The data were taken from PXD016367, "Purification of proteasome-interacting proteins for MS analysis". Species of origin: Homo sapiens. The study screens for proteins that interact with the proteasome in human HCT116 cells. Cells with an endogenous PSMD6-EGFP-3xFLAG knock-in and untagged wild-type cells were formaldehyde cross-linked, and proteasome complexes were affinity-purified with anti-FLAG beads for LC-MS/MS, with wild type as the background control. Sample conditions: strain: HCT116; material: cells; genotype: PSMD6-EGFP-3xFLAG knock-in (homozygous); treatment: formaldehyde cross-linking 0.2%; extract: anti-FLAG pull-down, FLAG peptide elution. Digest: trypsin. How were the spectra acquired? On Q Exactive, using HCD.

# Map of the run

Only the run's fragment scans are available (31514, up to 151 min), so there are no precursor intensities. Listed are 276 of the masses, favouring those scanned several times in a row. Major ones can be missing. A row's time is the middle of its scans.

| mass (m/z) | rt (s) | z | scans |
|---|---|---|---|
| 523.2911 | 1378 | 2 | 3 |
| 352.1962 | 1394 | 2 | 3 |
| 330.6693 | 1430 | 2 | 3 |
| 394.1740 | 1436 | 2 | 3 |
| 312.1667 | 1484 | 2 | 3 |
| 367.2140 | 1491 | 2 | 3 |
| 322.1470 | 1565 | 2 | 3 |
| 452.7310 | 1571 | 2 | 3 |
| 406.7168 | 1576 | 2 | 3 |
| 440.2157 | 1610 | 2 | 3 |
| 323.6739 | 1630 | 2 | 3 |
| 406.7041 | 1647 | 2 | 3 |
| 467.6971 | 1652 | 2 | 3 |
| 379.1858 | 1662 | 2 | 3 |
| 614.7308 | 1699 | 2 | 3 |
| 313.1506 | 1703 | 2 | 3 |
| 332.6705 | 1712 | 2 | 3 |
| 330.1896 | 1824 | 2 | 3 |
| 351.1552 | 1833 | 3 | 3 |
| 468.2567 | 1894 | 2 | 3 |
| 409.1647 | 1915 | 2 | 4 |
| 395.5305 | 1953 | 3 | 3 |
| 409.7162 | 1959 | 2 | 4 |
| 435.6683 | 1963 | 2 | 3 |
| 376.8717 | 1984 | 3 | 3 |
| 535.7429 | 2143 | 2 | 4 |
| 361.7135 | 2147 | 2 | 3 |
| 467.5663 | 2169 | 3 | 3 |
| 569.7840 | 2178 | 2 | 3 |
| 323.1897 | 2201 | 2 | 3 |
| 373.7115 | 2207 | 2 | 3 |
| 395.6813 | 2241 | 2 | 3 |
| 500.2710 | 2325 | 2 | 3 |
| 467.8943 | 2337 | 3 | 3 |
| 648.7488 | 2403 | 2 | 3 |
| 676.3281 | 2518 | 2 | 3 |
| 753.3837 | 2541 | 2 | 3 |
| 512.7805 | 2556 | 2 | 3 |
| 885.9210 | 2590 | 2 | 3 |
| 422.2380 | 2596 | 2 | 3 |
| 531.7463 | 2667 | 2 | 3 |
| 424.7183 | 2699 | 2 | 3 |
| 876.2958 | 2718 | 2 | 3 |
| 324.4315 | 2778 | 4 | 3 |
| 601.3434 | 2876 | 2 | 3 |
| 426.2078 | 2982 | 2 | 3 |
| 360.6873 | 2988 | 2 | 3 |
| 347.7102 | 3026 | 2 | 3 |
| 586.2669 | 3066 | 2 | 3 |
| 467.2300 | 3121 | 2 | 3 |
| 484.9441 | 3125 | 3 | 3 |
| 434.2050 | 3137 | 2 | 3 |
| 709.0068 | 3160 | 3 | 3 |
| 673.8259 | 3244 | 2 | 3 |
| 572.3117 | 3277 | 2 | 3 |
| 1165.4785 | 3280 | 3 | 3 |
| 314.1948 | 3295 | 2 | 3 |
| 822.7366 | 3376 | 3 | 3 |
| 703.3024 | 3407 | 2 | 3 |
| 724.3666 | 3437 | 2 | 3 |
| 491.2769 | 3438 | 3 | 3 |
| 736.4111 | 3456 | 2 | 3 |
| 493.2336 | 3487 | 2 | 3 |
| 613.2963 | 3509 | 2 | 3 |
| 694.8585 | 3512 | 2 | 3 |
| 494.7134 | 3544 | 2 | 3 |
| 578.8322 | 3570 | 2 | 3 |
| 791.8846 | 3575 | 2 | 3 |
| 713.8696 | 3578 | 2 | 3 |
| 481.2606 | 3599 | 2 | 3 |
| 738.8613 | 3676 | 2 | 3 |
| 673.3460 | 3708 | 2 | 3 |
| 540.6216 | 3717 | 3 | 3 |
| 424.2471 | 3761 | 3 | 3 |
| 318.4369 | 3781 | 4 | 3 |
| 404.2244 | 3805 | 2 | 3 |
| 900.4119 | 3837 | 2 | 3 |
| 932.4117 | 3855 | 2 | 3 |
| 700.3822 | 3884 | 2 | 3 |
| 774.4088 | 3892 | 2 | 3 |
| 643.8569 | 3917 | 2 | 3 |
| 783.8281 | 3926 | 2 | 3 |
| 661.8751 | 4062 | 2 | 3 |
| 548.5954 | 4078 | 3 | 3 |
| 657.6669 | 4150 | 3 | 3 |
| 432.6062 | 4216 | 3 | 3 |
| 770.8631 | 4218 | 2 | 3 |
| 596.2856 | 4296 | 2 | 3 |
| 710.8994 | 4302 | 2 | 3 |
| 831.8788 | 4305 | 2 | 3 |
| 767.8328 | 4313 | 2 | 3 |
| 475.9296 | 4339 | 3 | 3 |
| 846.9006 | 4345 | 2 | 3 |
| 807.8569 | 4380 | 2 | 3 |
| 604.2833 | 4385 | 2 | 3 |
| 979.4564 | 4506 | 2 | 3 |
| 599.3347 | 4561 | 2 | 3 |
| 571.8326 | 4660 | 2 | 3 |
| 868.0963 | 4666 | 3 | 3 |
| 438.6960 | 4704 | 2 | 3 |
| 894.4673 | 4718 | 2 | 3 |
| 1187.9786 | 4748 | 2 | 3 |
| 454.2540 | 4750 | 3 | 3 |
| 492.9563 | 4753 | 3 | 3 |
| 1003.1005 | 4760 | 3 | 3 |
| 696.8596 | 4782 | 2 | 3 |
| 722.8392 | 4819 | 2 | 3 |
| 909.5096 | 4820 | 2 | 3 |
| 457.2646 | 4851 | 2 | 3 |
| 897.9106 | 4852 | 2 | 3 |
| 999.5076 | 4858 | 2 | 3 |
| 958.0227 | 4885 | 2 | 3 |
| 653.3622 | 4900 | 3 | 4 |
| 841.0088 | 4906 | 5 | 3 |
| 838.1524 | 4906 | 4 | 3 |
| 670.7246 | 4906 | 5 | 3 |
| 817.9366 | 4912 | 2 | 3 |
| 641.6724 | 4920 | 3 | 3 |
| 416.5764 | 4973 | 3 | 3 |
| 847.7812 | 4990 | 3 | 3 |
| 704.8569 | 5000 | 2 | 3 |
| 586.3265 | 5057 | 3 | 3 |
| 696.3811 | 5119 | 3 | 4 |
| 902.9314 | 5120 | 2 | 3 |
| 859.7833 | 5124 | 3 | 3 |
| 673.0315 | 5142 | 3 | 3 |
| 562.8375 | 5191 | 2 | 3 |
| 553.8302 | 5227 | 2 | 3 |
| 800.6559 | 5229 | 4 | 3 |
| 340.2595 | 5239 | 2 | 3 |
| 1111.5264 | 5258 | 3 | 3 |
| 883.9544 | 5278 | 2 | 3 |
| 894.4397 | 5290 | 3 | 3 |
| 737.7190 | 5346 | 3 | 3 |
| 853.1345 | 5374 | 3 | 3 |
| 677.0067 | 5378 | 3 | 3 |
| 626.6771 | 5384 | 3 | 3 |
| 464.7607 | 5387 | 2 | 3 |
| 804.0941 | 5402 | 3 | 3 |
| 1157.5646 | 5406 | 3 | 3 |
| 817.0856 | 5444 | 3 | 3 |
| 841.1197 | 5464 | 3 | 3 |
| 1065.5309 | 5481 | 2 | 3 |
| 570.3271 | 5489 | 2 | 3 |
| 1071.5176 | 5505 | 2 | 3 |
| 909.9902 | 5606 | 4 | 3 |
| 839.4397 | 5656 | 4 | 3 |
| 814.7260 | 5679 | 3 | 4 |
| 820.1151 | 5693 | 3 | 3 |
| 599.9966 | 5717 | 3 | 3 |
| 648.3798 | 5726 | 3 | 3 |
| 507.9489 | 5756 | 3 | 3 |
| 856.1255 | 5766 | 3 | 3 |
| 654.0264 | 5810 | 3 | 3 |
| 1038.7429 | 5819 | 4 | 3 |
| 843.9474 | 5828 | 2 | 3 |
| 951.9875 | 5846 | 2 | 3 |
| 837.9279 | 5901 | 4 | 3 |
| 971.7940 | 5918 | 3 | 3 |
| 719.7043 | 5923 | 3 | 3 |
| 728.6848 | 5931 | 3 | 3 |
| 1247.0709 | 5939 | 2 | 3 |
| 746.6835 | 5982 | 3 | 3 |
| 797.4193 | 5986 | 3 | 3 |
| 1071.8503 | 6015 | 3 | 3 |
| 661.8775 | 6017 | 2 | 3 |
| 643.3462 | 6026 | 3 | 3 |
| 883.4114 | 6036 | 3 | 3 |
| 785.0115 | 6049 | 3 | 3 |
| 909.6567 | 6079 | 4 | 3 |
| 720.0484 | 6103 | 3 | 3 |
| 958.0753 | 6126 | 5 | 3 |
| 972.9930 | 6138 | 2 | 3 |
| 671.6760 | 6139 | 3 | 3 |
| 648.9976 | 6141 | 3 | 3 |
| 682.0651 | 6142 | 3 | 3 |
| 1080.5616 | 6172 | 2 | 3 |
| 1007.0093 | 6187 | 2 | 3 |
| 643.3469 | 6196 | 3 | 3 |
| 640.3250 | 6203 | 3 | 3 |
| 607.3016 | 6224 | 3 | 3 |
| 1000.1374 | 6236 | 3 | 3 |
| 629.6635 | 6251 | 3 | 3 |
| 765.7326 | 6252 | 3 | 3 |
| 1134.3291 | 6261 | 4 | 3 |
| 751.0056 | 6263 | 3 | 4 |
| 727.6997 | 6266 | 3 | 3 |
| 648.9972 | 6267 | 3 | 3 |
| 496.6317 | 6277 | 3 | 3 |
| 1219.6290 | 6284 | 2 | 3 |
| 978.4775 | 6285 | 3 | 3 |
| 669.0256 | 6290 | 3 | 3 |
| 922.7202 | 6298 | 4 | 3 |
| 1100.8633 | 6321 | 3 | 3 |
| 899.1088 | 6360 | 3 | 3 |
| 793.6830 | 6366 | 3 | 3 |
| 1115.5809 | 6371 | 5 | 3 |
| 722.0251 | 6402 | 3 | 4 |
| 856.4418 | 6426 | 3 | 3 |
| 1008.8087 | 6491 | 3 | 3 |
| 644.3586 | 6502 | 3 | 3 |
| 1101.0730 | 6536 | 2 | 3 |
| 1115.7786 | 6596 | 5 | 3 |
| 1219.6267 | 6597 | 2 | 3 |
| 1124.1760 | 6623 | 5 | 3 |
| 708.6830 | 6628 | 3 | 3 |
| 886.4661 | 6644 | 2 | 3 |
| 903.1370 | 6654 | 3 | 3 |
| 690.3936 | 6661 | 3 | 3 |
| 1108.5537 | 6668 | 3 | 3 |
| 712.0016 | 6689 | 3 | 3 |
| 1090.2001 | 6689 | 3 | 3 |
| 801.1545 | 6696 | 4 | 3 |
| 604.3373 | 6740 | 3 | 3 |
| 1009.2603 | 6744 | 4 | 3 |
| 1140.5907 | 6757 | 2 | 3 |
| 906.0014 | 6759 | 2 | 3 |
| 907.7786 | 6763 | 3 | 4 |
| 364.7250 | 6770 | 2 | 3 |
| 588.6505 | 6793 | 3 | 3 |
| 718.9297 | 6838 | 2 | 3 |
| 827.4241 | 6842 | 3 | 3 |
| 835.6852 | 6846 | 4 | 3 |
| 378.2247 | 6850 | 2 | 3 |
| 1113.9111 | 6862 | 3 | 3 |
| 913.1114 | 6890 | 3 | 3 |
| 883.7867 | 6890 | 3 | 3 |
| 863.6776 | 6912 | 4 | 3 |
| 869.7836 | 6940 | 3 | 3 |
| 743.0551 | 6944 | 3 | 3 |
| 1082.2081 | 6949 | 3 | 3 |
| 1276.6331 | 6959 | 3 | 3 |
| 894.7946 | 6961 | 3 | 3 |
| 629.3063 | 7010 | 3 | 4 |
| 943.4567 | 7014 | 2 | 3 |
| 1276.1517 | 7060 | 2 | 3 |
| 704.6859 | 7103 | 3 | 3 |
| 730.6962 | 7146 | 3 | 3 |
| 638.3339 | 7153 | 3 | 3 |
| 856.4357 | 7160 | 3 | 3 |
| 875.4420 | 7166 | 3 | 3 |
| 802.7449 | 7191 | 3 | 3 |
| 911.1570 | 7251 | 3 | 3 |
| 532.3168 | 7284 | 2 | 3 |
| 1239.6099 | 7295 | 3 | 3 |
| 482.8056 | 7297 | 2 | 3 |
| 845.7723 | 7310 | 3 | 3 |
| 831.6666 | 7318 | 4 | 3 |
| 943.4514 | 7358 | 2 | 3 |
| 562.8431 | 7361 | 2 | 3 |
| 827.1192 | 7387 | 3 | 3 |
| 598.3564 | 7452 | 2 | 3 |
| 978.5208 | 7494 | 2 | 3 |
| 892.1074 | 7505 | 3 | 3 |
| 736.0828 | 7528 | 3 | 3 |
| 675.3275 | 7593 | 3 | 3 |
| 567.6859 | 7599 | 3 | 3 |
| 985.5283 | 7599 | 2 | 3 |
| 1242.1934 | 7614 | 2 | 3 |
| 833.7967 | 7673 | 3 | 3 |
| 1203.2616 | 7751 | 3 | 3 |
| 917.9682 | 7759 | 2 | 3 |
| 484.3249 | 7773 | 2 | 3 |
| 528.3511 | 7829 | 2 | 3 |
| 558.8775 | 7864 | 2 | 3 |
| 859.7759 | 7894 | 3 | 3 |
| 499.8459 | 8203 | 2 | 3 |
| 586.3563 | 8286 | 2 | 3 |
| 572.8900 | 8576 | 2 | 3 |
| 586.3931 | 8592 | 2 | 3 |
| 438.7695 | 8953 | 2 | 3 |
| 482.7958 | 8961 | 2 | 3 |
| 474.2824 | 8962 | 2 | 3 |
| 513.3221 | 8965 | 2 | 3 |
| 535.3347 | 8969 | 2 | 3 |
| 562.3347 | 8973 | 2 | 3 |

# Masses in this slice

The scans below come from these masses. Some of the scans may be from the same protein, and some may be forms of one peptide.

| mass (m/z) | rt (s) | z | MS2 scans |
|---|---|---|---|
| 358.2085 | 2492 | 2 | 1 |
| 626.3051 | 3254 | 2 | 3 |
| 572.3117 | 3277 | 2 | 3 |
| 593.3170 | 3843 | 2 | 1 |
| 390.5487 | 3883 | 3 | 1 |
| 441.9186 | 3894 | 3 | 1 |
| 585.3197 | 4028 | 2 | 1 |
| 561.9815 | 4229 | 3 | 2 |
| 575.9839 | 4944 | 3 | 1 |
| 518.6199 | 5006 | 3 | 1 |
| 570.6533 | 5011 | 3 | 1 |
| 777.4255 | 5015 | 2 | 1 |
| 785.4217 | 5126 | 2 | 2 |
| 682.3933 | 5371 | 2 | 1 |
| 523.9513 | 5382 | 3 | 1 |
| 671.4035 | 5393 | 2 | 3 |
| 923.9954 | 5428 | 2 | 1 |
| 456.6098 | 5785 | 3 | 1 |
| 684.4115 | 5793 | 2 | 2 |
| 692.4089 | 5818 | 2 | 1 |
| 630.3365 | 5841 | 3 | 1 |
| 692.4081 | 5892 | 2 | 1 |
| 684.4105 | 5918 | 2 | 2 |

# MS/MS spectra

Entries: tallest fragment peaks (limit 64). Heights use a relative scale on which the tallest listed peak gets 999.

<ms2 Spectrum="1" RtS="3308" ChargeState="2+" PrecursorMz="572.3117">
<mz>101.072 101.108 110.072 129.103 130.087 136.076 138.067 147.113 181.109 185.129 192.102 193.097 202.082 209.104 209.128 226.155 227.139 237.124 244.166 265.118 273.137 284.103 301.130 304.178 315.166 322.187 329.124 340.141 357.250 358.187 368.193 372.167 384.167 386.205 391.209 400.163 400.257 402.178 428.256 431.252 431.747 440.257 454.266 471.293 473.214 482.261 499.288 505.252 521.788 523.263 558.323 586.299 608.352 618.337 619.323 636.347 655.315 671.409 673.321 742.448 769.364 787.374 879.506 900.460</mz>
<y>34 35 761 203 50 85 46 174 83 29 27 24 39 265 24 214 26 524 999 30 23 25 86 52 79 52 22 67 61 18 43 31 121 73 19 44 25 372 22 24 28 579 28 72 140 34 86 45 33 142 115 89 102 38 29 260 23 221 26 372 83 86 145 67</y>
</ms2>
Ion assignments:
147.113	y(1) +K
244.166	y(2) +P
357.250	y(3) +L
471.293	y(4) +N
558.323	y(5) +S
671.409	y(6) +L
742.448	y(7) +A
879.506	y(8) +H
440.257	y(8)(2+)
521.788	y(9)(2+) +Y
265.118	b(2) +TY
402.178	b(3) +H
473.214	b(4) +A
586.299	b(5) +L
787.374	b(7) +SN
900.460	b(8) +L
129.103	y(1)-18
130.087	y(1)-17
226.155	y(2)-18
227.139	y(2)-17
454.266	y(4)-17
431.252	y(8)-18(2+)
431.747	y(8)-17(2+)
384.167	b(3)-18
655.315	b(6)-18
769.364	b(7)-18
237.124	a(2)
181.109	int(HA-28)
185.129	int(AL)
202.082	int(SN)
209.104	int(HA)
273.137	int(YH-28)
301.130	int(YH)
315.166	int(LSN)
322.187	int(HAL)
372.167	int(YHA)
386.205	int(ALSN)
101.108	immonium K
110.072	immonium H
136.076	immonium Y
ID: TYHALSNLPK, confident, 99%
Protein: 26S proteasome non-ATPase regulatory subunit 11 (PSMD11, O00231)

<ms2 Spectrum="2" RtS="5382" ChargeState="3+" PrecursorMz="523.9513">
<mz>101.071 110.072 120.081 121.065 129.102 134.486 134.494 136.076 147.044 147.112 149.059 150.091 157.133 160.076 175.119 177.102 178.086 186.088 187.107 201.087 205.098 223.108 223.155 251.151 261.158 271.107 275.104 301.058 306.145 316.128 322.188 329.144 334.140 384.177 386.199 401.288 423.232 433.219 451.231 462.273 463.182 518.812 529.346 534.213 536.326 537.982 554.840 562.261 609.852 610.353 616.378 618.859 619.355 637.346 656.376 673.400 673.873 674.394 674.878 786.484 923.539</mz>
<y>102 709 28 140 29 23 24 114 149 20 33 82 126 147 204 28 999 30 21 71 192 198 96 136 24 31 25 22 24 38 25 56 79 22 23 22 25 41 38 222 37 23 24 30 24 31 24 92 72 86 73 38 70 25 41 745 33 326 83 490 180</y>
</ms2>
Ion assignments:
175.119	y(1) +R
401.288	y(3) +LL
529.346	y(4) +Q
616.378	y(5) +S
673.400	y(6) +G
786.484	y(7) +L
923.539	y(8) +H
462.273	y(8)(2+)
518.812	y(9)(2+) +L
618.859	y(11)(2+) +EA
334.140	b(2) +[Acetyl]-YQ
463.182	b(3) +E
656.376	y(6)-17
609.852	y(11)-18(2+)
673.873	y(12)-18(2+)
316.128	b(2)-18
178.086	a(1)
306.145	a(2)
201.087	int(EA)
223.155	int(LH-28)
251.151	int(LH)
322.188	int(ALH)
329.144	int(QEA)
451.231	int(EALH)
101.071	immonium Q
110.072	immonium H
136.076	immonium Y
610.353	y(11)-18(2+) M+1
ID: [Acetyl]-YQEALHLGSQLLR, fairly confident, 85%
Protein: 26S proteasome non-ATPase regulatory subunit 11 (PSMD11, O00231)

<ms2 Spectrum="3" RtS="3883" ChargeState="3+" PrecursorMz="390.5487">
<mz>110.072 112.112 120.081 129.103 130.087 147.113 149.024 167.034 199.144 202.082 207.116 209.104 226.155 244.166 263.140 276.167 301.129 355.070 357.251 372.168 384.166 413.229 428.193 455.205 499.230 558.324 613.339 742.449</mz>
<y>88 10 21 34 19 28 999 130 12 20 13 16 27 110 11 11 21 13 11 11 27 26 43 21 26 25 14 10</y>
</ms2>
Compared with scan 1, this peptide measures about 26.02 Da heavier. The peaks in common include that scan's y(1), y(2), y(3), y(5) and y(7). Shifted by that mass: scan 1's b(3) to 428.193, b(4) to 499.230.
Ion assignments:
147.113	y(1) +K
244.166	y(2) +P
357.251	y(3) +L
558.324	y(5) +SN
742.449	y(7) +AL
428.193	b(3) +[Delta:H(2)C(2)]-TYH
499.230	b(4) +A
129.103	y(1)-18
130.087	y(1)-17
226.155	y(2)-18
263.140	a(2)
372.168	int(YHA)
110.072	immonium H
ID: [Delta:H(2)C(2)]-TYHALSNLPK, fairly confident, 85%
Protein: 26S proteasome non-ATPase regulatory subunit 11 (PSMD11, O00231)

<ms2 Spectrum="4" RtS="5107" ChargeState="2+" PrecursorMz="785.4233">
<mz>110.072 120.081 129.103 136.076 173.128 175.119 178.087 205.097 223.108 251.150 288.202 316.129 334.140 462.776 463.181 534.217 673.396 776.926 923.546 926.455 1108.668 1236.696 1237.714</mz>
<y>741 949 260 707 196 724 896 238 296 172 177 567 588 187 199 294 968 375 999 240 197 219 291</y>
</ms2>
Same neutral mass as scan 2, in a different charge state, but 5 min earlier. Shared peaks include that scan's b(2), b(3), y(1), y(6) and y(8).
Ion assignments:
175.119	y(1) +R
288.202	y(2) +L
673.396	y(6)
923.546	y(8) +HL
1236.696	y(11) +EAL
334.140	b(2) +[Acetyl]-YQ
463.181	b(3) +E
534.217	b(4) +A
316.129	b(2)-18
178.087	a(1)
251.150	int(LH)
110.072	immonium H
136.076	immonium Y
ID: [Acetyl]-YQEALHLGSQLLR, fairly confident, 85%
Protein: 26S proteasome non-ATPase regulatory subunit 11 (PSMD11, O00231)

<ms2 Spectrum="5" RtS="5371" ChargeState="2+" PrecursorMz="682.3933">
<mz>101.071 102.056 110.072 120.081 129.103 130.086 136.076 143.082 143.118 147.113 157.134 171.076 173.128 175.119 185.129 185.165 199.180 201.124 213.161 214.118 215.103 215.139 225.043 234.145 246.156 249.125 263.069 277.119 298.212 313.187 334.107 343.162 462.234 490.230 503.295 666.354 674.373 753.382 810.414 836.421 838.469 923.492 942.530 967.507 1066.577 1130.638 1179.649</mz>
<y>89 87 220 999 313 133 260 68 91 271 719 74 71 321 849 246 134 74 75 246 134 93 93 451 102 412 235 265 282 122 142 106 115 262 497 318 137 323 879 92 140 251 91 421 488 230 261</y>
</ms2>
Ion assignments:
147.113	y(1) +K
234.145	y(2) +S
838.469	y(7)
967.507	y(8) +E
1066.577	y(9) +V
1179.649	y(10) +L
185.129	b(2) +AL
298.212	b(3) +L
1130.638	b(10)
129.103	y(1)-18
130.086	y(1)-17
157.134	a(2)
101.071	immonium Q
102.056	immonium E
ID: ALLVEVQLLESK, carrying a sodium ion in place of a proton (+21.982 Da) at an undetermined site, fairly confident, 90%
Protein: 26S proteasome non-ATPase regulatory subunit 11 (PSMD11, O00231)

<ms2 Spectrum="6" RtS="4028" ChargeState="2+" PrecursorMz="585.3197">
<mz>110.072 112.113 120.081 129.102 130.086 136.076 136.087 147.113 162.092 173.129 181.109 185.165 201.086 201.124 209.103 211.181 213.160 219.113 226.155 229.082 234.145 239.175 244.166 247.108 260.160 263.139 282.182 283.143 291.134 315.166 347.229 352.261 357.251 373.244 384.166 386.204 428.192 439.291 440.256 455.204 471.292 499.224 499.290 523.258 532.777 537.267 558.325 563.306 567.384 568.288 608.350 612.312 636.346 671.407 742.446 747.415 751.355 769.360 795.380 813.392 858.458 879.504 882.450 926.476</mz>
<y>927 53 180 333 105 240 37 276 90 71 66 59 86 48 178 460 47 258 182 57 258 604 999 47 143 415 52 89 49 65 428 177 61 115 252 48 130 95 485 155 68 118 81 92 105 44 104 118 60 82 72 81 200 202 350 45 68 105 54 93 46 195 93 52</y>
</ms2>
Same neutral mass as scan 3, in a different charge state, but 2 min later. Recurring here: scan 3's b(3), b(4), y(1), y(2), y(3), y(5) and y(7).
Ion assignments:
147.113	y(1) +K
244.166	y(2) +P
357.251	y(3) +L
471.292	y(4) +N
558.325	y(5) +S
671.407	y(6) +L
742.446	y(7) +A
879.504	y(8) +H
440.256	y(8)(2+)
291.134	b(2) +[Delta:H(2)C(2)]-TY
428.192	b(3) +H
499.224	b(4) +A
612.312	b(5) +L
813.392	b(7) +SN
926.476	b(8) +L
129.102	y(1)-18
130.086	y(1)-17
226.155	y(2)-18
795.380	b(7)-18
263.139	a(2)
173.129	int(LS-28)
181.109	int(HA-28)
201.124	int(LS)
209.103	int(HA)
315.166	int(LSN)
386.204	int(ALSN)
110.072	immonium H
136.076	immonium Y
ID: [Delta:H(2)C(2)]-TYHALSNLPK, leaning, 80%
Protein: 26S proteasome non-ATPase regulatory subunit 11 (PSMD11, O00231), if the peptide is right

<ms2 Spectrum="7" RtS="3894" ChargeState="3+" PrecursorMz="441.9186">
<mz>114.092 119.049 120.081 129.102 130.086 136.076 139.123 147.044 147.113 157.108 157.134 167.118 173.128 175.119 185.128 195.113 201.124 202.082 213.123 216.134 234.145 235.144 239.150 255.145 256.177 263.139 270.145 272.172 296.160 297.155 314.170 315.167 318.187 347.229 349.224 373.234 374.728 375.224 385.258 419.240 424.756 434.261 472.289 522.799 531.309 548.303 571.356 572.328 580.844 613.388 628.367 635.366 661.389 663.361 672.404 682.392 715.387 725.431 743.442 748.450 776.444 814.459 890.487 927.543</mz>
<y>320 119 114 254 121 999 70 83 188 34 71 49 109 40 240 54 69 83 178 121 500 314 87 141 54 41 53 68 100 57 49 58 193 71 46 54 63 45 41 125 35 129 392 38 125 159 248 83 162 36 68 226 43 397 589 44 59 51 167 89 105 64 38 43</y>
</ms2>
Ion assignments:
147.113	y(1) +K
234.145	y(2) +S
347.229	y(3) +I
434.261	y(4) +S
548.303	y(5) +N
661.389	y(6) +L
531.309	y(9)(2+) +RPF
580.844	y(10)(2+) +V
263.139	b(2) +YV
419.240	b(3) +R
663.361	b(5) +PF
776.444	b(6) +L
890.487	b(7) +N
129.102	y(1)-18
130.086	y(1)-17
216.134	y(2)-18
522.799	y(9)-17(2+)
572.328	y(10)-17(2+)
235.144	a(2)
635.366	a(5)
748.450	a(6)
173.128	int(SI-28)
201.124	int(SI)
202.082	int(NS)
256.177	int(VR)
297.155	int(LNS-18)
315.167	int(LNS)
120.081	immonium F
136.076	immonium Y
ID: YVRPFLNSISK, confident, 99%
Protein: 26S proteasome non-ATPase regulatory subunit 11 (PSMD11, O00231)

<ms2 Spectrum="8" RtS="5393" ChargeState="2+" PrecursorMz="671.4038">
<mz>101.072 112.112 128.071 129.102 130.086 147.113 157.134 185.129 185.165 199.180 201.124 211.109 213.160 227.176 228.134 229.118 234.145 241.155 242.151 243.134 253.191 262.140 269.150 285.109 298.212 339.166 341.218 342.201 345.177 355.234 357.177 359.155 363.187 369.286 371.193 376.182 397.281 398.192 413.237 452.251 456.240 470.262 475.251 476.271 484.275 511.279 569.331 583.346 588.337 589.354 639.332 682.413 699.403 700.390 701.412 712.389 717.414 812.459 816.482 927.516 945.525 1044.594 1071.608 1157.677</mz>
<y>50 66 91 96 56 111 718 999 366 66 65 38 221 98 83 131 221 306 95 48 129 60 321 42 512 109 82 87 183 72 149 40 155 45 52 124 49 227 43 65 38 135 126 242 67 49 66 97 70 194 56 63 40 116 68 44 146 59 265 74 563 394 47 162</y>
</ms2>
Compared with scan 5, the neutral mass is about 21.98 Da lighter. Shared peaks include that scan's b(2), b(3), y(1) and y(2). Moved by the same mass: that scan's y(7) to 816.482, y(8) to 945.525, y(9) to 1044.594, y(10) to 1157.677.
Ion assignments:
147.113	y(1) +K
234.145	y(2) +S
363.187	y(3) +E
476.271	y(4) +L
589.354	y(5) +L
717.414	y(6) +Q
816.482	y(7) +V
945.525	y(8) +E
1044.594	y(9) +V
1157.677	y(10) +L
185.129	b(2) +AL
298.212	b(3) +L
397.281	b(4) +V
129.102	y(1)-18
130.086	y(1)-17
345.177	y(3)-18
699.403	y(6)-18
700.390	y(6)-17
927.516	y(8)-18
157.134	a(2)
369.286	a(4)
185.165	int(LV-28)
199.180	int(LL-28)
201.124	int(VE-28)
211.109	int(VE-18)
213.160	int(LV)
227.176	int(LL)
228.134	int(VQ)
229.118	int(VE)
242.151	int(QL)
243.134	int(LE)
339.166	int(EVQ-18)
341.218	int(VQL)
342.201	int(LVE)
355.234	int(QLL)
357.177	int(EVQ)
470.262	int(EVQL)
484.275	int(QLLE)
101.072	immonium Q
ID: ALLVEVQLLESK, confident, 99%
Protein: 26S proteasome non-ATPase regulatory subunit 11 (PSMD11, O00231)

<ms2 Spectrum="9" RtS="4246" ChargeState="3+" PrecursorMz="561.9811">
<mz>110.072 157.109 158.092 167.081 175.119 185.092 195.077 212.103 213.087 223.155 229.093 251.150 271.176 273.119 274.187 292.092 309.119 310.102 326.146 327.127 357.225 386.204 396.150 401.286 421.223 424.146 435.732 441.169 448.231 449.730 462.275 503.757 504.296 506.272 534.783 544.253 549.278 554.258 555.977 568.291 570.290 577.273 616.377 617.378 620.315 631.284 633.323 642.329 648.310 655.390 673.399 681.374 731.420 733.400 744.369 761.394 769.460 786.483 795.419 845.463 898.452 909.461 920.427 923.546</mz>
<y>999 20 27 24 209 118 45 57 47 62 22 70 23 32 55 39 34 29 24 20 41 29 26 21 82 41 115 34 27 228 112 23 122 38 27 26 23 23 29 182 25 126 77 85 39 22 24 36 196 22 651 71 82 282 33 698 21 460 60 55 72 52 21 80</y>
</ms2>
Relative to scan 2, this peptide measures about 114.09 Da heavier. Shared peaks include that scan's y(1), y(3), y(5), y(6), y(7), y(8) and y(8)(2+). Shifted by that mass: that scan's b(2) to 448.231 (b(3) here), b(3) to 577.273 (b(4) here).
Ion assignments:
175.119	y(1) +R
401.286	y(3) +LL
616.377	y(5) +SQ
673.399	y(6) +G
786.483	y(7) +L
923.546	y(8) +H
462.275	y(8)(2+)
448.231	b(3) +RYQ
577.273	b(4) +E
648.310	b(5) +A
761.394	b(6) +L
898.452	b(7) +H
449.730	b(7)(2+)
506.272	b(8)(2+) +L
534.783	b(9)(2+) +G
642.329	b(11)(2+) +SQ
157.109	y(1)-18
158.092	y(1)-17
271.176	y(2)-17
655.390	y(6)-18
769.460	y(7)-17
631.284	b(5)-17
744.369	b(6)-17
633.323	b(11)-18(2+)
549.278	a(4)
620.315	a(5)
733.400	a(6)
555.977	p-18(3+)
223.155	int(LH-28)
251.150	int(LH)
273.119	int(GSQ)
386.204	int(LGSQ)
110.072	immonium H
ID: RYQEALHLGSQLLR, confident, 99%
Protein: 26S proteasome non-ATPase regulatory subunit 11 (PSMD11, O00231)
Probably co-isolated: DPNNLFM[Oxidation]VR, charge 2, m/z 561.27; its peaks: b(2) 213.087, y(2) 274.187, b(3) 327.127, y(3) 421.223, b(5) 554.258, y(4) 568.291, y(5) 681.374, y(6) 795.419, y(7) 909.461

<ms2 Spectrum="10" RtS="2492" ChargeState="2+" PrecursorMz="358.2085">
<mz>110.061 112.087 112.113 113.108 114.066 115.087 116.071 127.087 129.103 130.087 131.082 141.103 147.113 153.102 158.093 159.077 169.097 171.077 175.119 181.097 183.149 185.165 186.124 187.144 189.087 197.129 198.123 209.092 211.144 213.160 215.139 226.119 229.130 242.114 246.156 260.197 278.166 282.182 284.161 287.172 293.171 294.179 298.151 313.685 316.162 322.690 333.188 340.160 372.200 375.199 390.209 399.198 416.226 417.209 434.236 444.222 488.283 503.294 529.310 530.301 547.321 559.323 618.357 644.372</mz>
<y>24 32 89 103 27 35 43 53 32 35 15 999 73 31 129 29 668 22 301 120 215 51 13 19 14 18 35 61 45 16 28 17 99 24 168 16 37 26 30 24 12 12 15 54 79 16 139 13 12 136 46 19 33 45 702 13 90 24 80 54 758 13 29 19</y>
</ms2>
Ion assignments:
175.119	y(1) +R
246.156	y(2) +A
333.188	y(3) +S
434.236	y(4) +T
547.321	y(5) +L
618.357	y(6) +A
169.097	b(2) +[Delta:H(2)C(2)]-AA
282.182	b(3) +L
158.093	y(1)-17
229.130	y(2)-17
316.162	y(3)-17
416.226	y(4)-18
417.209	y(4)-17
529.310	y(5)-18
141.103	a(2)
131.082	int(SA-28)
159.077	int(SA)
171.077	int(TS-18)
187.144	int(LT-28)
189.087	int(TS)
197.129	int(LT-18)
215.139	int(LT)
112.087	immonium R-17
ID: [Delta:H(2)C(2)]-AALTSAR, fairly confident, 85%
Protein: 26S proteasome non-ATPase regulatory subunit 11 (PSMD11, O00231)

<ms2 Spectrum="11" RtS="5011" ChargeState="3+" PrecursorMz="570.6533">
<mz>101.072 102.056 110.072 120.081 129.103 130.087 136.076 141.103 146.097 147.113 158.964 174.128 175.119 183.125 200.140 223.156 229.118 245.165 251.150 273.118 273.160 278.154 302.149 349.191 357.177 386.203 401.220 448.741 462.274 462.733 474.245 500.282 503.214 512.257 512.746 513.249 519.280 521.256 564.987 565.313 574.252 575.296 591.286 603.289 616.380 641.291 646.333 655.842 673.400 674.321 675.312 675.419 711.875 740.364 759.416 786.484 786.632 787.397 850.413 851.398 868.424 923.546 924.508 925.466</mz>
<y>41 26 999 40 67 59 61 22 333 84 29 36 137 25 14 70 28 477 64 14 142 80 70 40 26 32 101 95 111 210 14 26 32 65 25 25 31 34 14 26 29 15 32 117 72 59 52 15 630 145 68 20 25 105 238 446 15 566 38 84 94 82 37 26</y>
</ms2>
Relative to scan 9, the neutral mass is about 26.02 Da heavier. The peaks in common include scan 9's y(1), y(5), y(6), y(7), y(8) and y(8)(2+). Shifted by that mass, divided by the ion's charge: that scan's b(3) to 474.245, b(4) to 603.289, b(5) to 674.321, b(6) to 787.397, b(7)(2+) to 462.733.
Ion assignments:
175.119	y(1) +R
616.380	y(5)
673.400	y(6) +G
786.484	y(7) +L
923.546	y(8) +H
462.274	y(8)(2+)
183.125	b(1) +[Delta:H(2)C(2)]-R
474.245	b(3) +YQ
603.289	b(4) +E
302.149	b(4)(2+)
674.321	b(5) +A
787.397	b(6) +L
462.733	b(7)(2+) +H
519.280	b(8)(2+) +L
711.875	b(12)(2+)
646.333	b(11)-18(2+)
759.416	b(13)-18(2+)
575.296	a(4)
564.987	p-17(3+)
223.156	int(LH-28)
251.150	int(LH)
273.118	int(GSQ)
386.203	int(LGSQ)
101.072	immonium Q
102.056	immonium E
110.072	immonium H
136.076	immonium Y
ID: [Delta:H(2)C(2)]-RYQEALHLGSQLLR, leaning, 75%
Protein: 26S proteasome non-ATPase regulatory subunit 11 (PSMD11, O00231), if the peptide is right

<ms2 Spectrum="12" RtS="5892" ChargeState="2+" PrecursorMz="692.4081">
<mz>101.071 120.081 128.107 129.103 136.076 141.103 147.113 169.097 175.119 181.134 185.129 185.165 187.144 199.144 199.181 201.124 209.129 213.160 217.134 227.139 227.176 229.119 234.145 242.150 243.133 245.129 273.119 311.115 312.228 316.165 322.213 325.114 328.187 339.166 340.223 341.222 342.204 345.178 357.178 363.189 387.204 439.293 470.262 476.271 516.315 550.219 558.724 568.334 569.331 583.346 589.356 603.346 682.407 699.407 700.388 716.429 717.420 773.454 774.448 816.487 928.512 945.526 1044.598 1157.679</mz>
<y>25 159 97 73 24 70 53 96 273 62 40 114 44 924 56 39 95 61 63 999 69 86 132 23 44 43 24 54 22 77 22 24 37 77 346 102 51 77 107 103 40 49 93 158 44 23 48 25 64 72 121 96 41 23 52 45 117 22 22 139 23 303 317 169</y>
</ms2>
Against scan 8, the neutral mass is about 42.01 Da heavier. Recurring here: scan 8's y(3), y(4), y(5), y(6), y(7), y(8), y(9) and y(10). Shifted by that mass: scan 8's b(2) to 227.139, b(3) to 340.223, b(4) to 439.293.
Ion assignments:
147.113	y(1) +K
234.145	y(2) +S
363.189	y(3) +E
476.271	y(4) +L
589.356	y(5) +L
717.420	y(6) +Q
816.487	y(7) +V
945.526	y(8) +E
1044.598	y(9) +V
1157.679	y(10) +L
227.139	b(2) +[Acetyl]-AL
340.223	b(3) +L
439.293	b(4) +V
568.334	b(5) +E
129.103	y(1)-18
345.178	y(3)-18
699.407	y(6)-18
700.388	y(6)-17
209.129	b(2)-18
322.213	b(3)-18
199.144	a(2)
312.228	a(3)
185.165	int(LV-28)
199.181	int(LL-28)
201.124	int(VE-28)
213.160	int(LV)
227.176	int(LL)
229.119	int(VE)
242.150	int(QL)
243.133	int(LE)
328.187	int(VEV)
339.166	int(EVQ-18)
342.204	int(LVE)
357.178	int(EVQ)
470.262	int(EVQL)
101.071	immonium Q
ID: [Acetyl]-ALLVEVQLLESK, leaning, 75%
Protein: 26S proteasome non-ATPase regulatory subunit 11 (PSMD11, O00231), if the peptide is right

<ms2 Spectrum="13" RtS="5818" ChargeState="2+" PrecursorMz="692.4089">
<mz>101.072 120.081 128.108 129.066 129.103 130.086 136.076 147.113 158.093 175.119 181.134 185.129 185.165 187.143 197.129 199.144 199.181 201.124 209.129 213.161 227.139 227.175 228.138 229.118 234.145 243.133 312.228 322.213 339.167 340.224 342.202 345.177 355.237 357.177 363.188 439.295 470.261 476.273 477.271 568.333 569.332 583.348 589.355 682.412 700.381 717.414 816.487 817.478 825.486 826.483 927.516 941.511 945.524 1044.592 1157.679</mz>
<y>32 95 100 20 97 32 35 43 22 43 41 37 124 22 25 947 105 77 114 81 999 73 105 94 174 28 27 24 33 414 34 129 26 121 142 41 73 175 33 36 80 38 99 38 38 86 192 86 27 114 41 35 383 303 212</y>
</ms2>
Against scan 8, this peptide measures about 42.01 Da heavier. Recurring here: that scan's y(3), y(4), y(5), y(6), y(7), y(8), y(9) and y(10). Moved by the same mass: scan 8's b(2) to 227.139, b(3) to 340.224, b(4) to 439.295.
Ion assignments:
147.113	y(1) +K
234.145	y(2) +S
363.188	y(3) +E
476.273	y(4) +L
589.355	y(5) +L
717.414	y(6) +Q
816.487	y(7) +V
945.524	y(8) +E
1044.592	y(9) +V
1157.679	y(10) +L
227.139	b(2) +[Acetyl]-AL
340.224	b(3) +L
439.295	b(4) +V
568.333	b(5) +E
129.103	y(1)-18
130.086	y(1)-17
345.177	y(3)-18
700.381	y(6)-17
927.516	y(8)-18
209.129	b(2)-18
322.213	b(3)-18
199.144	a(2)
312.228	a(3)
185.165	int(LV-28)
199.181	int(LL-28)
201.124	int(VE-28)
213.161	int(LV)
227.175	int(LL)
229.118	int(VE)
243.133	int(LE)
339.167	int(EVQ-18)
342.202	int(LVE)
355.237	int(QLL)
357.177	int(EVQ)
470.261	int(EVQL)
101.072	immonium Q
ID: [Acetyl]-ALLVEVQLLESK, leaning, 80%
Protein: 26S proteasome non-ATPase regulatory subunit 11 (PSMD11, O00231), if the peptide is right

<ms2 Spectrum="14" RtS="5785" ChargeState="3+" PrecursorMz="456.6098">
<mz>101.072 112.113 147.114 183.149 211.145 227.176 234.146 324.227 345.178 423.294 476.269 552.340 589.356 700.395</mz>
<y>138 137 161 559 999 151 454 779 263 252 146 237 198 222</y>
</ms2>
Compared with scan 8, this peptide measures about 26.01 Da heavier. Recurring here: that scan's y(1), y(2), y(4) and y(5). Shifted by that mass: that scan's b(2) to 211.145, b(3) to 324.227, b(4) to 423.294.
Ion assignments:
147.114	y(1) +K
234.146	y(2) +S
476.269	y(4) +LE
589.356	y(5) +L
211.145	b(2) +[Delta:H(2)C(2)]-AL
324.227	b(3) +L
423.294	b(4) +V
552.340	b(5) +E
345.178	y(3)-18
700.395	y(6)-17
183.149	a(2)
227.176	int(LL)
101.072	immonium Q
ID: [Delta:H(2)C(2)]-ALLVEVQLLESK, fairly confident, 90%
Protein: 26S proteasome non-ATPase regulatory subunit 11 (PSMD11, O00231)

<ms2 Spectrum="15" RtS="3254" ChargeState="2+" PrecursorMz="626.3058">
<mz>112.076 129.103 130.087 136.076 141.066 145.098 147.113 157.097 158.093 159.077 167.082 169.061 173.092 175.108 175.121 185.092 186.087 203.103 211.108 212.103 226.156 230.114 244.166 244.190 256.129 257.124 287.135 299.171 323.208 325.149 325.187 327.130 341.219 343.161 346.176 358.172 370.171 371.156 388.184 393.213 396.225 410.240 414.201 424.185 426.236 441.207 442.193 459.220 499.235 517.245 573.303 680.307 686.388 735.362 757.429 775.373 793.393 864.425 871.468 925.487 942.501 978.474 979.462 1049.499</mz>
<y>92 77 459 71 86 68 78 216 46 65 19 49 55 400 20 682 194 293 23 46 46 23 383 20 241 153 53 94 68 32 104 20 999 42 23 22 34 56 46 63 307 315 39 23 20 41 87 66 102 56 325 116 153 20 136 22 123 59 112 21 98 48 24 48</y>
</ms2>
Ion assignments:
147.113	y(1) +K
244.166	y(2) +P
517.245	y(4) +C[Carbamidomethyl]P[Oxidation]
680.307	y(5) +Y
793.393	y(6) +I
864.425	y(7) +A
978.474	y(8) +N
1049.499	y(9) +A
203.103	b(2) +TT
388.184	b(4) +AN
459.220	b(5) +A
735.362	b(7) +IY
129.103	y(1)-18
130.087	y(1)-17
226.156	y(2)-18
499.235	y(4)-18
185.092	b(2)-18
256.129	b(3)-18
370.171	b(4)-18
371.156	b(4)-17
441.207	b(5)-18
442.193	b(5)-17
175.108	a(2)
145.098	int(TA-28)
158.093	int(AN-28)
173.092	int(TA)
186.087	int(AN)
211.108	int(P[Oxidation]P)
257.124	int(ANA)
287.135	int(TAN)
299.171	int(NAI)
358.172	int(TANA)
136.076	immonium Y
ID: TTANAIYC[Carbamidomethyl]P[Oxidation]PK, leaning, 80%
Protein: 26S proteasome non-ATPase regulatory subunit 11 (PSMD11, O00231), if the peptide is right

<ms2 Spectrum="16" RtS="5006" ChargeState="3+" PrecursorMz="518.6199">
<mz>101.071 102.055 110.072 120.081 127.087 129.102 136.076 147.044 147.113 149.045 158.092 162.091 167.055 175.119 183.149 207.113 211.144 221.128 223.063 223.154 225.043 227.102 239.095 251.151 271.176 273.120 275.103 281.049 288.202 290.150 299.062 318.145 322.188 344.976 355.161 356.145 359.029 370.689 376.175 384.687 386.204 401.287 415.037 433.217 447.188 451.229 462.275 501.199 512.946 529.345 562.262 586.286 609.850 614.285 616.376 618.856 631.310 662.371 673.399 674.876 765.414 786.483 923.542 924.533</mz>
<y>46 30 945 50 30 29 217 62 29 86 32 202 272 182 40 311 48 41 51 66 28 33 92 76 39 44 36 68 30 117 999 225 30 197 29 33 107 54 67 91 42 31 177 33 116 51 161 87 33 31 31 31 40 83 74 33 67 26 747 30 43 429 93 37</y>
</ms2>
Against scan 4, the neutral mass is about 15.99 Da lighter. The peaks in common include that scan's y(1), y(2), y(6) and y(8). Moved by the same mass: that scan's b(2) to 318.145, b(3) to 447.188.
Ion assignments:
175.119	y(1) +R
288.202	y(2) +L
401.287	y(3) +L
529.345	y(4) +Q
616.376	y(5) +S
673.399	y(6) +G
786.483	y(7) +L
923.542	y(8) +H
462.275	y(8)(2+)
618.856	y(11)(2+) +EAL
318.145	b(2) +[Delta:H(2)C(2)]-YQ
447.188	b(3) +E
631.310	b(5) +AL
384.687	b(6)(2+) +H
158.092	y(1)-17
271.176	y(2)-17
609.850	y(11)-18(2+)
501.199	b(4)-17
614.285	b(5)-17
376.175	b(6)-17(2+)
162.091	a(1)
290.150	a(2)
512.946	p-17(3+)
223.154	int(LH-28)
251.151	int(LH)
273.120	int(GSQ)
322.188	int(ALH)
386.204	int(LGSQ)
451.229	int(EALH)
101.071	immonium Q
102.055	immonium E
110.072	immonium H
136.076	immonium Y
ID: [Delta:H(2)C(2)]-YQEALHLGSQLLR, fairly confident, 85%
Protein: 26S proteasome non-ATPase regulatory subunit 11 (PSMD11, O00231)

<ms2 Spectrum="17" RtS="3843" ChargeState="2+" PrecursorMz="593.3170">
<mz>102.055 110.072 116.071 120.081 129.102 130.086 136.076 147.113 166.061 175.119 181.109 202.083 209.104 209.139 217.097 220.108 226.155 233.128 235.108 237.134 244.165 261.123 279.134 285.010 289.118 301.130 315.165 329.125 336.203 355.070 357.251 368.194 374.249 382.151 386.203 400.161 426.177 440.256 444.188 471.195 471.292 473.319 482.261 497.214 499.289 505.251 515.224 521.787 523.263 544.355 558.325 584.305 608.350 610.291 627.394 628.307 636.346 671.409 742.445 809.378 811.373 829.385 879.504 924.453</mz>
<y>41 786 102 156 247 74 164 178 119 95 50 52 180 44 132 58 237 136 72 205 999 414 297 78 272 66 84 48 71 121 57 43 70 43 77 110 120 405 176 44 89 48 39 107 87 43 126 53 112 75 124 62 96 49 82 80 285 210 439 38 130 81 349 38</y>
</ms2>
Relative to scan 1, this peptide measures about 42.01 Da heavier. Shared peaks include scan 1's y(3), y(4), y(5), y(6), y(7), y(8), y(8)(2+) and y(9)(2+). Shifted by that mass: scan 1's b(3) to 444.188, b(4) to 515.224, b(5) to 628.307, b(7) to 829.385.
Ion assignments:
147.113	y(1) +K
244.165	y(2) +P
357.251	y(3) +L
471.292	y(4) +N
558.325	y(5) +S
671.409	y(6) +L
742.445	y(7) +A
879.504	y(8) +H
440.256	y(8)(2+)
521.787	y(9)(2+) +Y
444.188	b(3) +[Acetyl]-TYH
515.224	b(4) +A
628.307	b(5) +L
829.385	b(7) +SN
129.102	y(1)-18
130.086	y(1)-17
226.155	y(2)-18
289.118	b(2)-18
426.177	b(3)-18
497.214	b(4)-18
811.373	b(7)-18
924.453	b(8)-18
116.071	a(1)
279.134	a(2)
584.305	p-18(2+)
181.109	int(HA-28)
202.083	int(SN)
209.104	int(HA)
301.130	int(YH)
315.165	int(LSN)
386.203	int(ALSN)
110.072	immonium H
136.076	immonium Y
ID: [Acetyl]-TYHALSNLPK, fairly confident, 90%
Protein: 26S proteasome non-ATPase regulatory subunit 11 (PSMD11, O00231)

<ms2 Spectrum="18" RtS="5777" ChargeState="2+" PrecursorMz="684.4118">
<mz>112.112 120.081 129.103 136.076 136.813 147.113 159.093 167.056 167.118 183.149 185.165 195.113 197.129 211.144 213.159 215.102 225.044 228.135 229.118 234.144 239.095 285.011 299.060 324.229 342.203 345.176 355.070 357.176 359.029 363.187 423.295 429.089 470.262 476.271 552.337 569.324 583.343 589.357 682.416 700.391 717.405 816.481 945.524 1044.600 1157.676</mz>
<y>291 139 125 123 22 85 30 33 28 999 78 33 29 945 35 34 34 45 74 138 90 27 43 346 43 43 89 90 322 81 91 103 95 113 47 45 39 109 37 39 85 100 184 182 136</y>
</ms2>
Same neutral mass as scan 14, at another charge and at about the same time. The peaks in common include that scan's b(2), b(3), b(4), b(5), y(1), y(2), y(4) and y(5).
Ion assignments:
147.113	y(1) +K
234.144	y(2) +S
363.187	y(3) +E
476.271	y(4) +L
589.357	y(5) +L
717.405	y(6) +Q
816.481	y(7) +V
945.524	y(8) +E
1044.600	y(9) +V
1157.676	y(10) +L
211.144	b(2) +[Delta:H(2)C(2)]-AL
324.229	b(3) +L
423.295	b(4) +V
552.337	b(5) +E
129.103	y(1)-18
345.176	y(3)-18
700.391	y(6)-17
183.149	a(2)
185.165	int(LV-28)
213.159	int(LV)
228.135	int(VQ)
229.118	int(VE)
342.203	int(LVE)
357.176	int(EVQ)
470.262	int(EVQL)
ID: [Delta:H(2)C(2)]-ALLVEVQLLESK, fairly confident, 85%
Protein: 26S proteasome non-ATPase regulatory subunit 11 (PSMD11, O00231)

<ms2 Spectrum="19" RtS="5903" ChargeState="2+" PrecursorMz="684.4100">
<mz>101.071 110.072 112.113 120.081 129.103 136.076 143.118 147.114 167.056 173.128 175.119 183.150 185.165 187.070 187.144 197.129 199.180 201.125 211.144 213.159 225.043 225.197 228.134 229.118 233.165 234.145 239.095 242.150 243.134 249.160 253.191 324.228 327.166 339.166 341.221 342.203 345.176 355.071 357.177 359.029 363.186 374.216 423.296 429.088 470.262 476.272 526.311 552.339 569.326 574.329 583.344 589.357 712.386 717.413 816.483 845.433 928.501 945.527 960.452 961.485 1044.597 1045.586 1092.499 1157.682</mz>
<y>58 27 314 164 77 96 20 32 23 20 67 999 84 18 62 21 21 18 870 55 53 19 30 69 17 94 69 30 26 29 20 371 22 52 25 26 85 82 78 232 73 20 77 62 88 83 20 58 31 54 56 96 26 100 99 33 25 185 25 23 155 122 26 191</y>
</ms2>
Same neutral mass as scan 14, in a different charge state, but 2 min later. Shared peaks include that scan's b(2), b(3), b(4), b(5), y(1), y(2), y(4) and y(5).
Ion assignments:
147.114	y(1) +K
234.145	y(2) +S
363.186	y(3) +E
476.272	y(4) +L
589.357	y(5) +L
717.413	y(6) +Q
816.483	y(7) +V
945.527	y(8) +E
1044.597	y(9) +V
1157.682	y(10) +L
211.144	b(2) +[Delta:H(2)C(2)]-AL
324.228	b(3) +L
423.296	b(4) +V
552.339	b(5) +E
129.103	y(1)-18
345.176	y(3)-18
928.501	y(8)-17
183.150	a(2)
185.165	int(LV-28)
201.125	int(VE-28)
213.159	int(LV)
228.134	int(VQ)
229.118	int(VE)
242.150	int(QL)
243.134	int(LE)
339.166	int(EVQ-18)
341.221	int(VQL)
342.203	int(LVE)
357.177	int(EVQ)
470.262	int(EVQL)
101.071	immonium Q
ID: [Delta:H(2)C(2)]-ALLVEVQLLESK, fairly confident, 85%
Protein: 26S proteasome non-ATPase regulatory subunit 11 (PSMD11, O00231)

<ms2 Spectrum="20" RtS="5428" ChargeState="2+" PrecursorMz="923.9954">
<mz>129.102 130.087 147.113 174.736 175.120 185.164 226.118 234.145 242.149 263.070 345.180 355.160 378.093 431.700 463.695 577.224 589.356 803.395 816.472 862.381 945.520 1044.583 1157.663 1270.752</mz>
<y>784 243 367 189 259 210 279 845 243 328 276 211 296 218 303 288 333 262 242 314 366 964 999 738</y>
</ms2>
Compared with scan 8, the neutral mass is about 505.18 Da heavier. Shared peaks include that scan's y(1), y(2), y(5), y(7), y(8), y(9) and y(10). Shifted by that mass: scan 8's b(3) to 803.395 (b(7) here).
Ion assignments:
147.113	y(1) +K
234.145	y(2) +S
589.356	y(5) +LLE
816.472	y(7) +VQ
945.520	y(8) +E
1044.583	y(9) +V
1157.663	y(10) +L
1270.752	y(11) +L
263.070	b(2) +M[Oxidation]D
378.093	b(3) +D
577.224	b(5) +KA
803.395	b(7) +LL
129.102	y(1)-18
130.087	y(1)-17
345.180	y(3)-18
242.149	int(QL)
ID: M[Oxidation]DDKALLVEVQLLESK, confident, 99%
Protein: 26S proteasome non-ATPase regulatory subunit 11 (PSMD11, O00231)

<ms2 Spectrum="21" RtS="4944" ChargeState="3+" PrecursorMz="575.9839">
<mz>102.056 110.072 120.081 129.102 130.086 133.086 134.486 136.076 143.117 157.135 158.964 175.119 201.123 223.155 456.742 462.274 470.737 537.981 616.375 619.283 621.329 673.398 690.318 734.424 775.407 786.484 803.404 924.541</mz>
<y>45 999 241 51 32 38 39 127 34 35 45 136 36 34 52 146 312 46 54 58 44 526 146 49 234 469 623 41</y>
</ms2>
Against scan 9, this peptide measures about 42.01 Da heavier. Recurring here: that scan's y(1), y(5), y(6), y(7) and y(8)(2+). Shifted by that mass, divided by the ion's charge: scan 9's b(4) to 619.283, b(5) to 690.318, b(6) to 803.404, b(7)(2+) to 470.737.
Ion assignments:
175.119	y(1) +R
616.375	y(5)
673.398	y(6) +G
786.484	y(7) +L
462.274	y(8)(2+) +H
619.283	b(4)
690.318	b(5) +A
803.404	b(6) +L
470.737	b(7)(2+) +H
775.407	a(6)
102.056	immonium E
110.072	immonium H
136.076	immonium Y
ID: [Acetyl]-RYQEALHLGSQLLR, leaning, 75%
Protein: 26S proteasome non-ATPase regulatory subunit 11 (PSMD11, O00231), if the peptide is right

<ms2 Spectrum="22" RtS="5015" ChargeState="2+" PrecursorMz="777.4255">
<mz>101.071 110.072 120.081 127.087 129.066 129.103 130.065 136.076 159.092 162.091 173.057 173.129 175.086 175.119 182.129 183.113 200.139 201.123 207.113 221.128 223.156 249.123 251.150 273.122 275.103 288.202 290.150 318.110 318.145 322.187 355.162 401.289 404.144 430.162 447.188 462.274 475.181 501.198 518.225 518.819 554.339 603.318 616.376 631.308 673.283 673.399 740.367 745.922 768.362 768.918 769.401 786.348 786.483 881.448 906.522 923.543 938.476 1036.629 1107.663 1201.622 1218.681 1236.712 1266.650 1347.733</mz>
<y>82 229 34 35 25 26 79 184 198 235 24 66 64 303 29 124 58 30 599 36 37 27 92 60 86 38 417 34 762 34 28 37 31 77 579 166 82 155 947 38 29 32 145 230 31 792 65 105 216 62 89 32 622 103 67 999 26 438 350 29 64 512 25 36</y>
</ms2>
The same neutral mass as scan 16, at another charge and at about the same time. Recurring here: that scan's y(1), y(2), y(3), y(5), y(6), y(7), y(8) and y(8)(2+).
Ion assignments:
175.119	y(1) +R
288.202	y(2) +L
401.289	y(3) +L
616.376	y(5) +SQ
673.399	y(6) +G
786.483	y(7) +L
923.543	y(8) +H
462.274	y(8)(2+)
1036.629	y(9) +L
518.819	y(9)(2+)
1107.663	y(10) +A
554.339	y(10)(2+)
1236.712	y(11) +E
318.145	b(2) +[Delta:H(2)C(2)]-YQ
447.188	b(3) +E
518.225	b(4) +A
631.308	b(5) +L
768.362	b(6) +H
881.448	b(7) +L
938.476	b(8) +G
1266.650	b(11) +SQL
906.522	y(8)-17
1218.681	y(11)-18
1347.733	y(12)-17
430.162	b(3)-17
501.198	b(4)-17
162.091	a(1)
290.150	a(2)
603.318	a(5)
768.918	p-17(2+)
223.156	int(LH-28)
251.150	int(LH)
273.122	int(GSQ)
322.187	int(ALH)
101.071	immonium Q
110.072	immonium H
136.076	immonium Y
ID: [Delta:H(2)C(2)]-YQEALHLGSQLLR, fairly confident, 85%
Protein: 26S proteasome non-ATPase regulatory subunit 11 (PSMD11, O00231)

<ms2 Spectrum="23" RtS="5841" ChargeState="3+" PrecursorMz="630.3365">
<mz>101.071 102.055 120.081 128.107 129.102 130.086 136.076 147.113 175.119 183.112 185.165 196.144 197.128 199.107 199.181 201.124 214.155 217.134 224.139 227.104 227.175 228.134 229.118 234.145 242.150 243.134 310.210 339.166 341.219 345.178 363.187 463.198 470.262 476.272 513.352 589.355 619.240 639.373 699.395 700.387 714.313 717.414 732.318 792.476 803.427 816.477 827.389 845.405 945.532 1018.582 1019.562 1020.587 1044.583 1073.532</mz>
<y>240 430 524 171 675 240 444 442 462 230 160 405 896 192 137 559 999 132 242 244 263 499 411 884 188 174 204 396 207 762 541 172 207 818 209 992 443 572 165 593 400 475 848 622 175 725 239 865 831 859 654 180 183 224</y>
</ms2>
Compared with scan 20, the neutral mass is about 42.01 Da heavier. Recurring here: scan 20's y(1), y(2), y(5), y(7), y(8) and y(9). Moved by the same mass: that scan's b(5) to 619.240, b(7) to 845.405.
Ion assignments:
147.113	y(1) +K
234.145	y(2) +S
363.187	y(3) +E
476.272	y(4) +L
589.355	y(5) +L
717.414	y(6) +Q
816.477	y(7) +V
945.532	y(8) +E
1044.583	y(9) +V
619.240	b(5)
732.318	b(6) +L
845.405	b(7) +L
129.102	y(1)-18
130.086	y(1)-17
345.178	y(3)-18
699.395	y(6)-18
700.387	y(6)-17
714.313	b(6)-18
827.389	b(7)-18
199.181	int(LL-28)
201.124	int(VE-28)
214.155	int(QL-28)
227.175	int(LL)
228.134	int(VQ)
229.118	int(VE)
242.150	int(QL)
243.134	int(LE)
341.219	int(VQL)
470.262	int(EVQL)
101.071	immonium Q
102.055	immonium E
ID: [Acetyl]-M[Oxidation]DDKALLVEVQLLESK, leaning, 80%
Protein: 26S proteasome non-ATPase regulatory subunit 11 (PSMD11, O00231), if the peptide is right

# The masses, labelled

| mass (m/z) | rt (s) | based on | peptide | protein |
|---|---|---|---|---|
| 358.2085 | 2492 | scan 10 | [Delta:H(2)C(2)]-AALTSAR | PSMD11 |
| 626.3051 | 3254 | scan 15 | TTANAIYC[Carbamidomethyl]P[Oxidation]PK (uncertain) | PSMD11, if the peptide is right |
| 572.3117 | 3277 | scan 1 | TYHALSNLPK | PSMD11 |
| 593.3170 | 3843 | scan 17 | [Acetyl]-TYHALSNLPK | PSMD11 |
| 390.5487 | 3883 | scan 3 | [Delta:H(2)C(2)]-TYHALSNLPK | PSMD11 |
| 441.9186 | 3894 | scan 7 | YVRPFLNSISK | PSMD11 |
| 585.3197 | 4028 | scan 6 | [Delta:H(2)C(2)]-TYHALSNLPK (uncertain) | PSMD11, if the peptide is right |
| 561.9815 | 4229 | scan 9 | RYQEALHLGSQLLR | PSMD11 |
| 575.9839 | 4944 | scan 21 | [Acetyl]-RYQEALHLGSQLLR (uncertain) | PSMD11, if the peptide is right |
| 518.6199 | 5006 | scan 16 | [Delta:H(2)C(2)]-YQEALHLGSQLLR | PSMD11 |
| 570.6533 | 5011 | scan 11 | [Delta:H(2)C(2)]-RYQEALHLGSQLLR (uncertain) | PSMD11, if the peptide is right |
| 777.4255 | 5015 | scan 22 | [Delta:H(2)C(2)]-YQEALHLGSQLLR | PSMD11 |
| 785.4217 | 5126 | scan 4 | [Acetyl]-YQEALHLGSQLLR | PSMD11 |
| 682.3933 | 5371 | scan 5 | ALLVEVQLLESK + a sodium ion in place of a proton (+21.982 Da) (site open) | PSMD11 |
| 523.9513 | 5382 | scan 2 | [Acetyl]-YQEALHLGSQLLR | PSMD11 |
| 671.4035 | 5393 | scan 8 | ALLVEVQLLESK | PSMD11 |
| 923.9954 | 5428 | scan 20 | M[Oxidation]DDKALLVEVQLLESK | PSMD11 |
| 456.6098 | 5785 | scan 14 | [Delta:H(2)C(2)]-ALLVEVQLLESK | PSMD11 |
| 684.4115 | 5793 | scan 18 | [Delta:H(2)C(2)]-ALLVEVQLLESK | PSMD11 |
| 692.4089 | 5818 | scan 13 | [Acetyl]-ALLVEVQLLESK (uncertain) | PSMD11, if the peptide is right |
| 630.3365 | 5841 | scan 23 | [Acetyl]-M[Oxidation]DDKALLVEVQLLESK (uncertain) | PSMD11, if the peptide is right |
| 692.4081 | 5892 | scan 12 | [Acetyl]-ALLVEVQLLESK (uncertain) | PSMD11, if the peptide is right |
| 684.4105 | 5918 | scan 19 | [Delta:H(2)C(2)]-ALLVEVQLLESK | PSMD11 |

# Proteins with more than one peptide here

- Scans 1, 2, 3, 4, 5, 7, 8, 9, 10, 14, 16, 17, 18, 19, 20 and 22: 7 peptides of 26S proteasome non-ATPase regulatory subunit 11 (PSMD11, O00231). These scans cover residues 72-82, 142-155, 160-185 and 188-194 of its 422 residues. Scans 6, 11, 12, 13, 15, 21 and 23 may belong here too.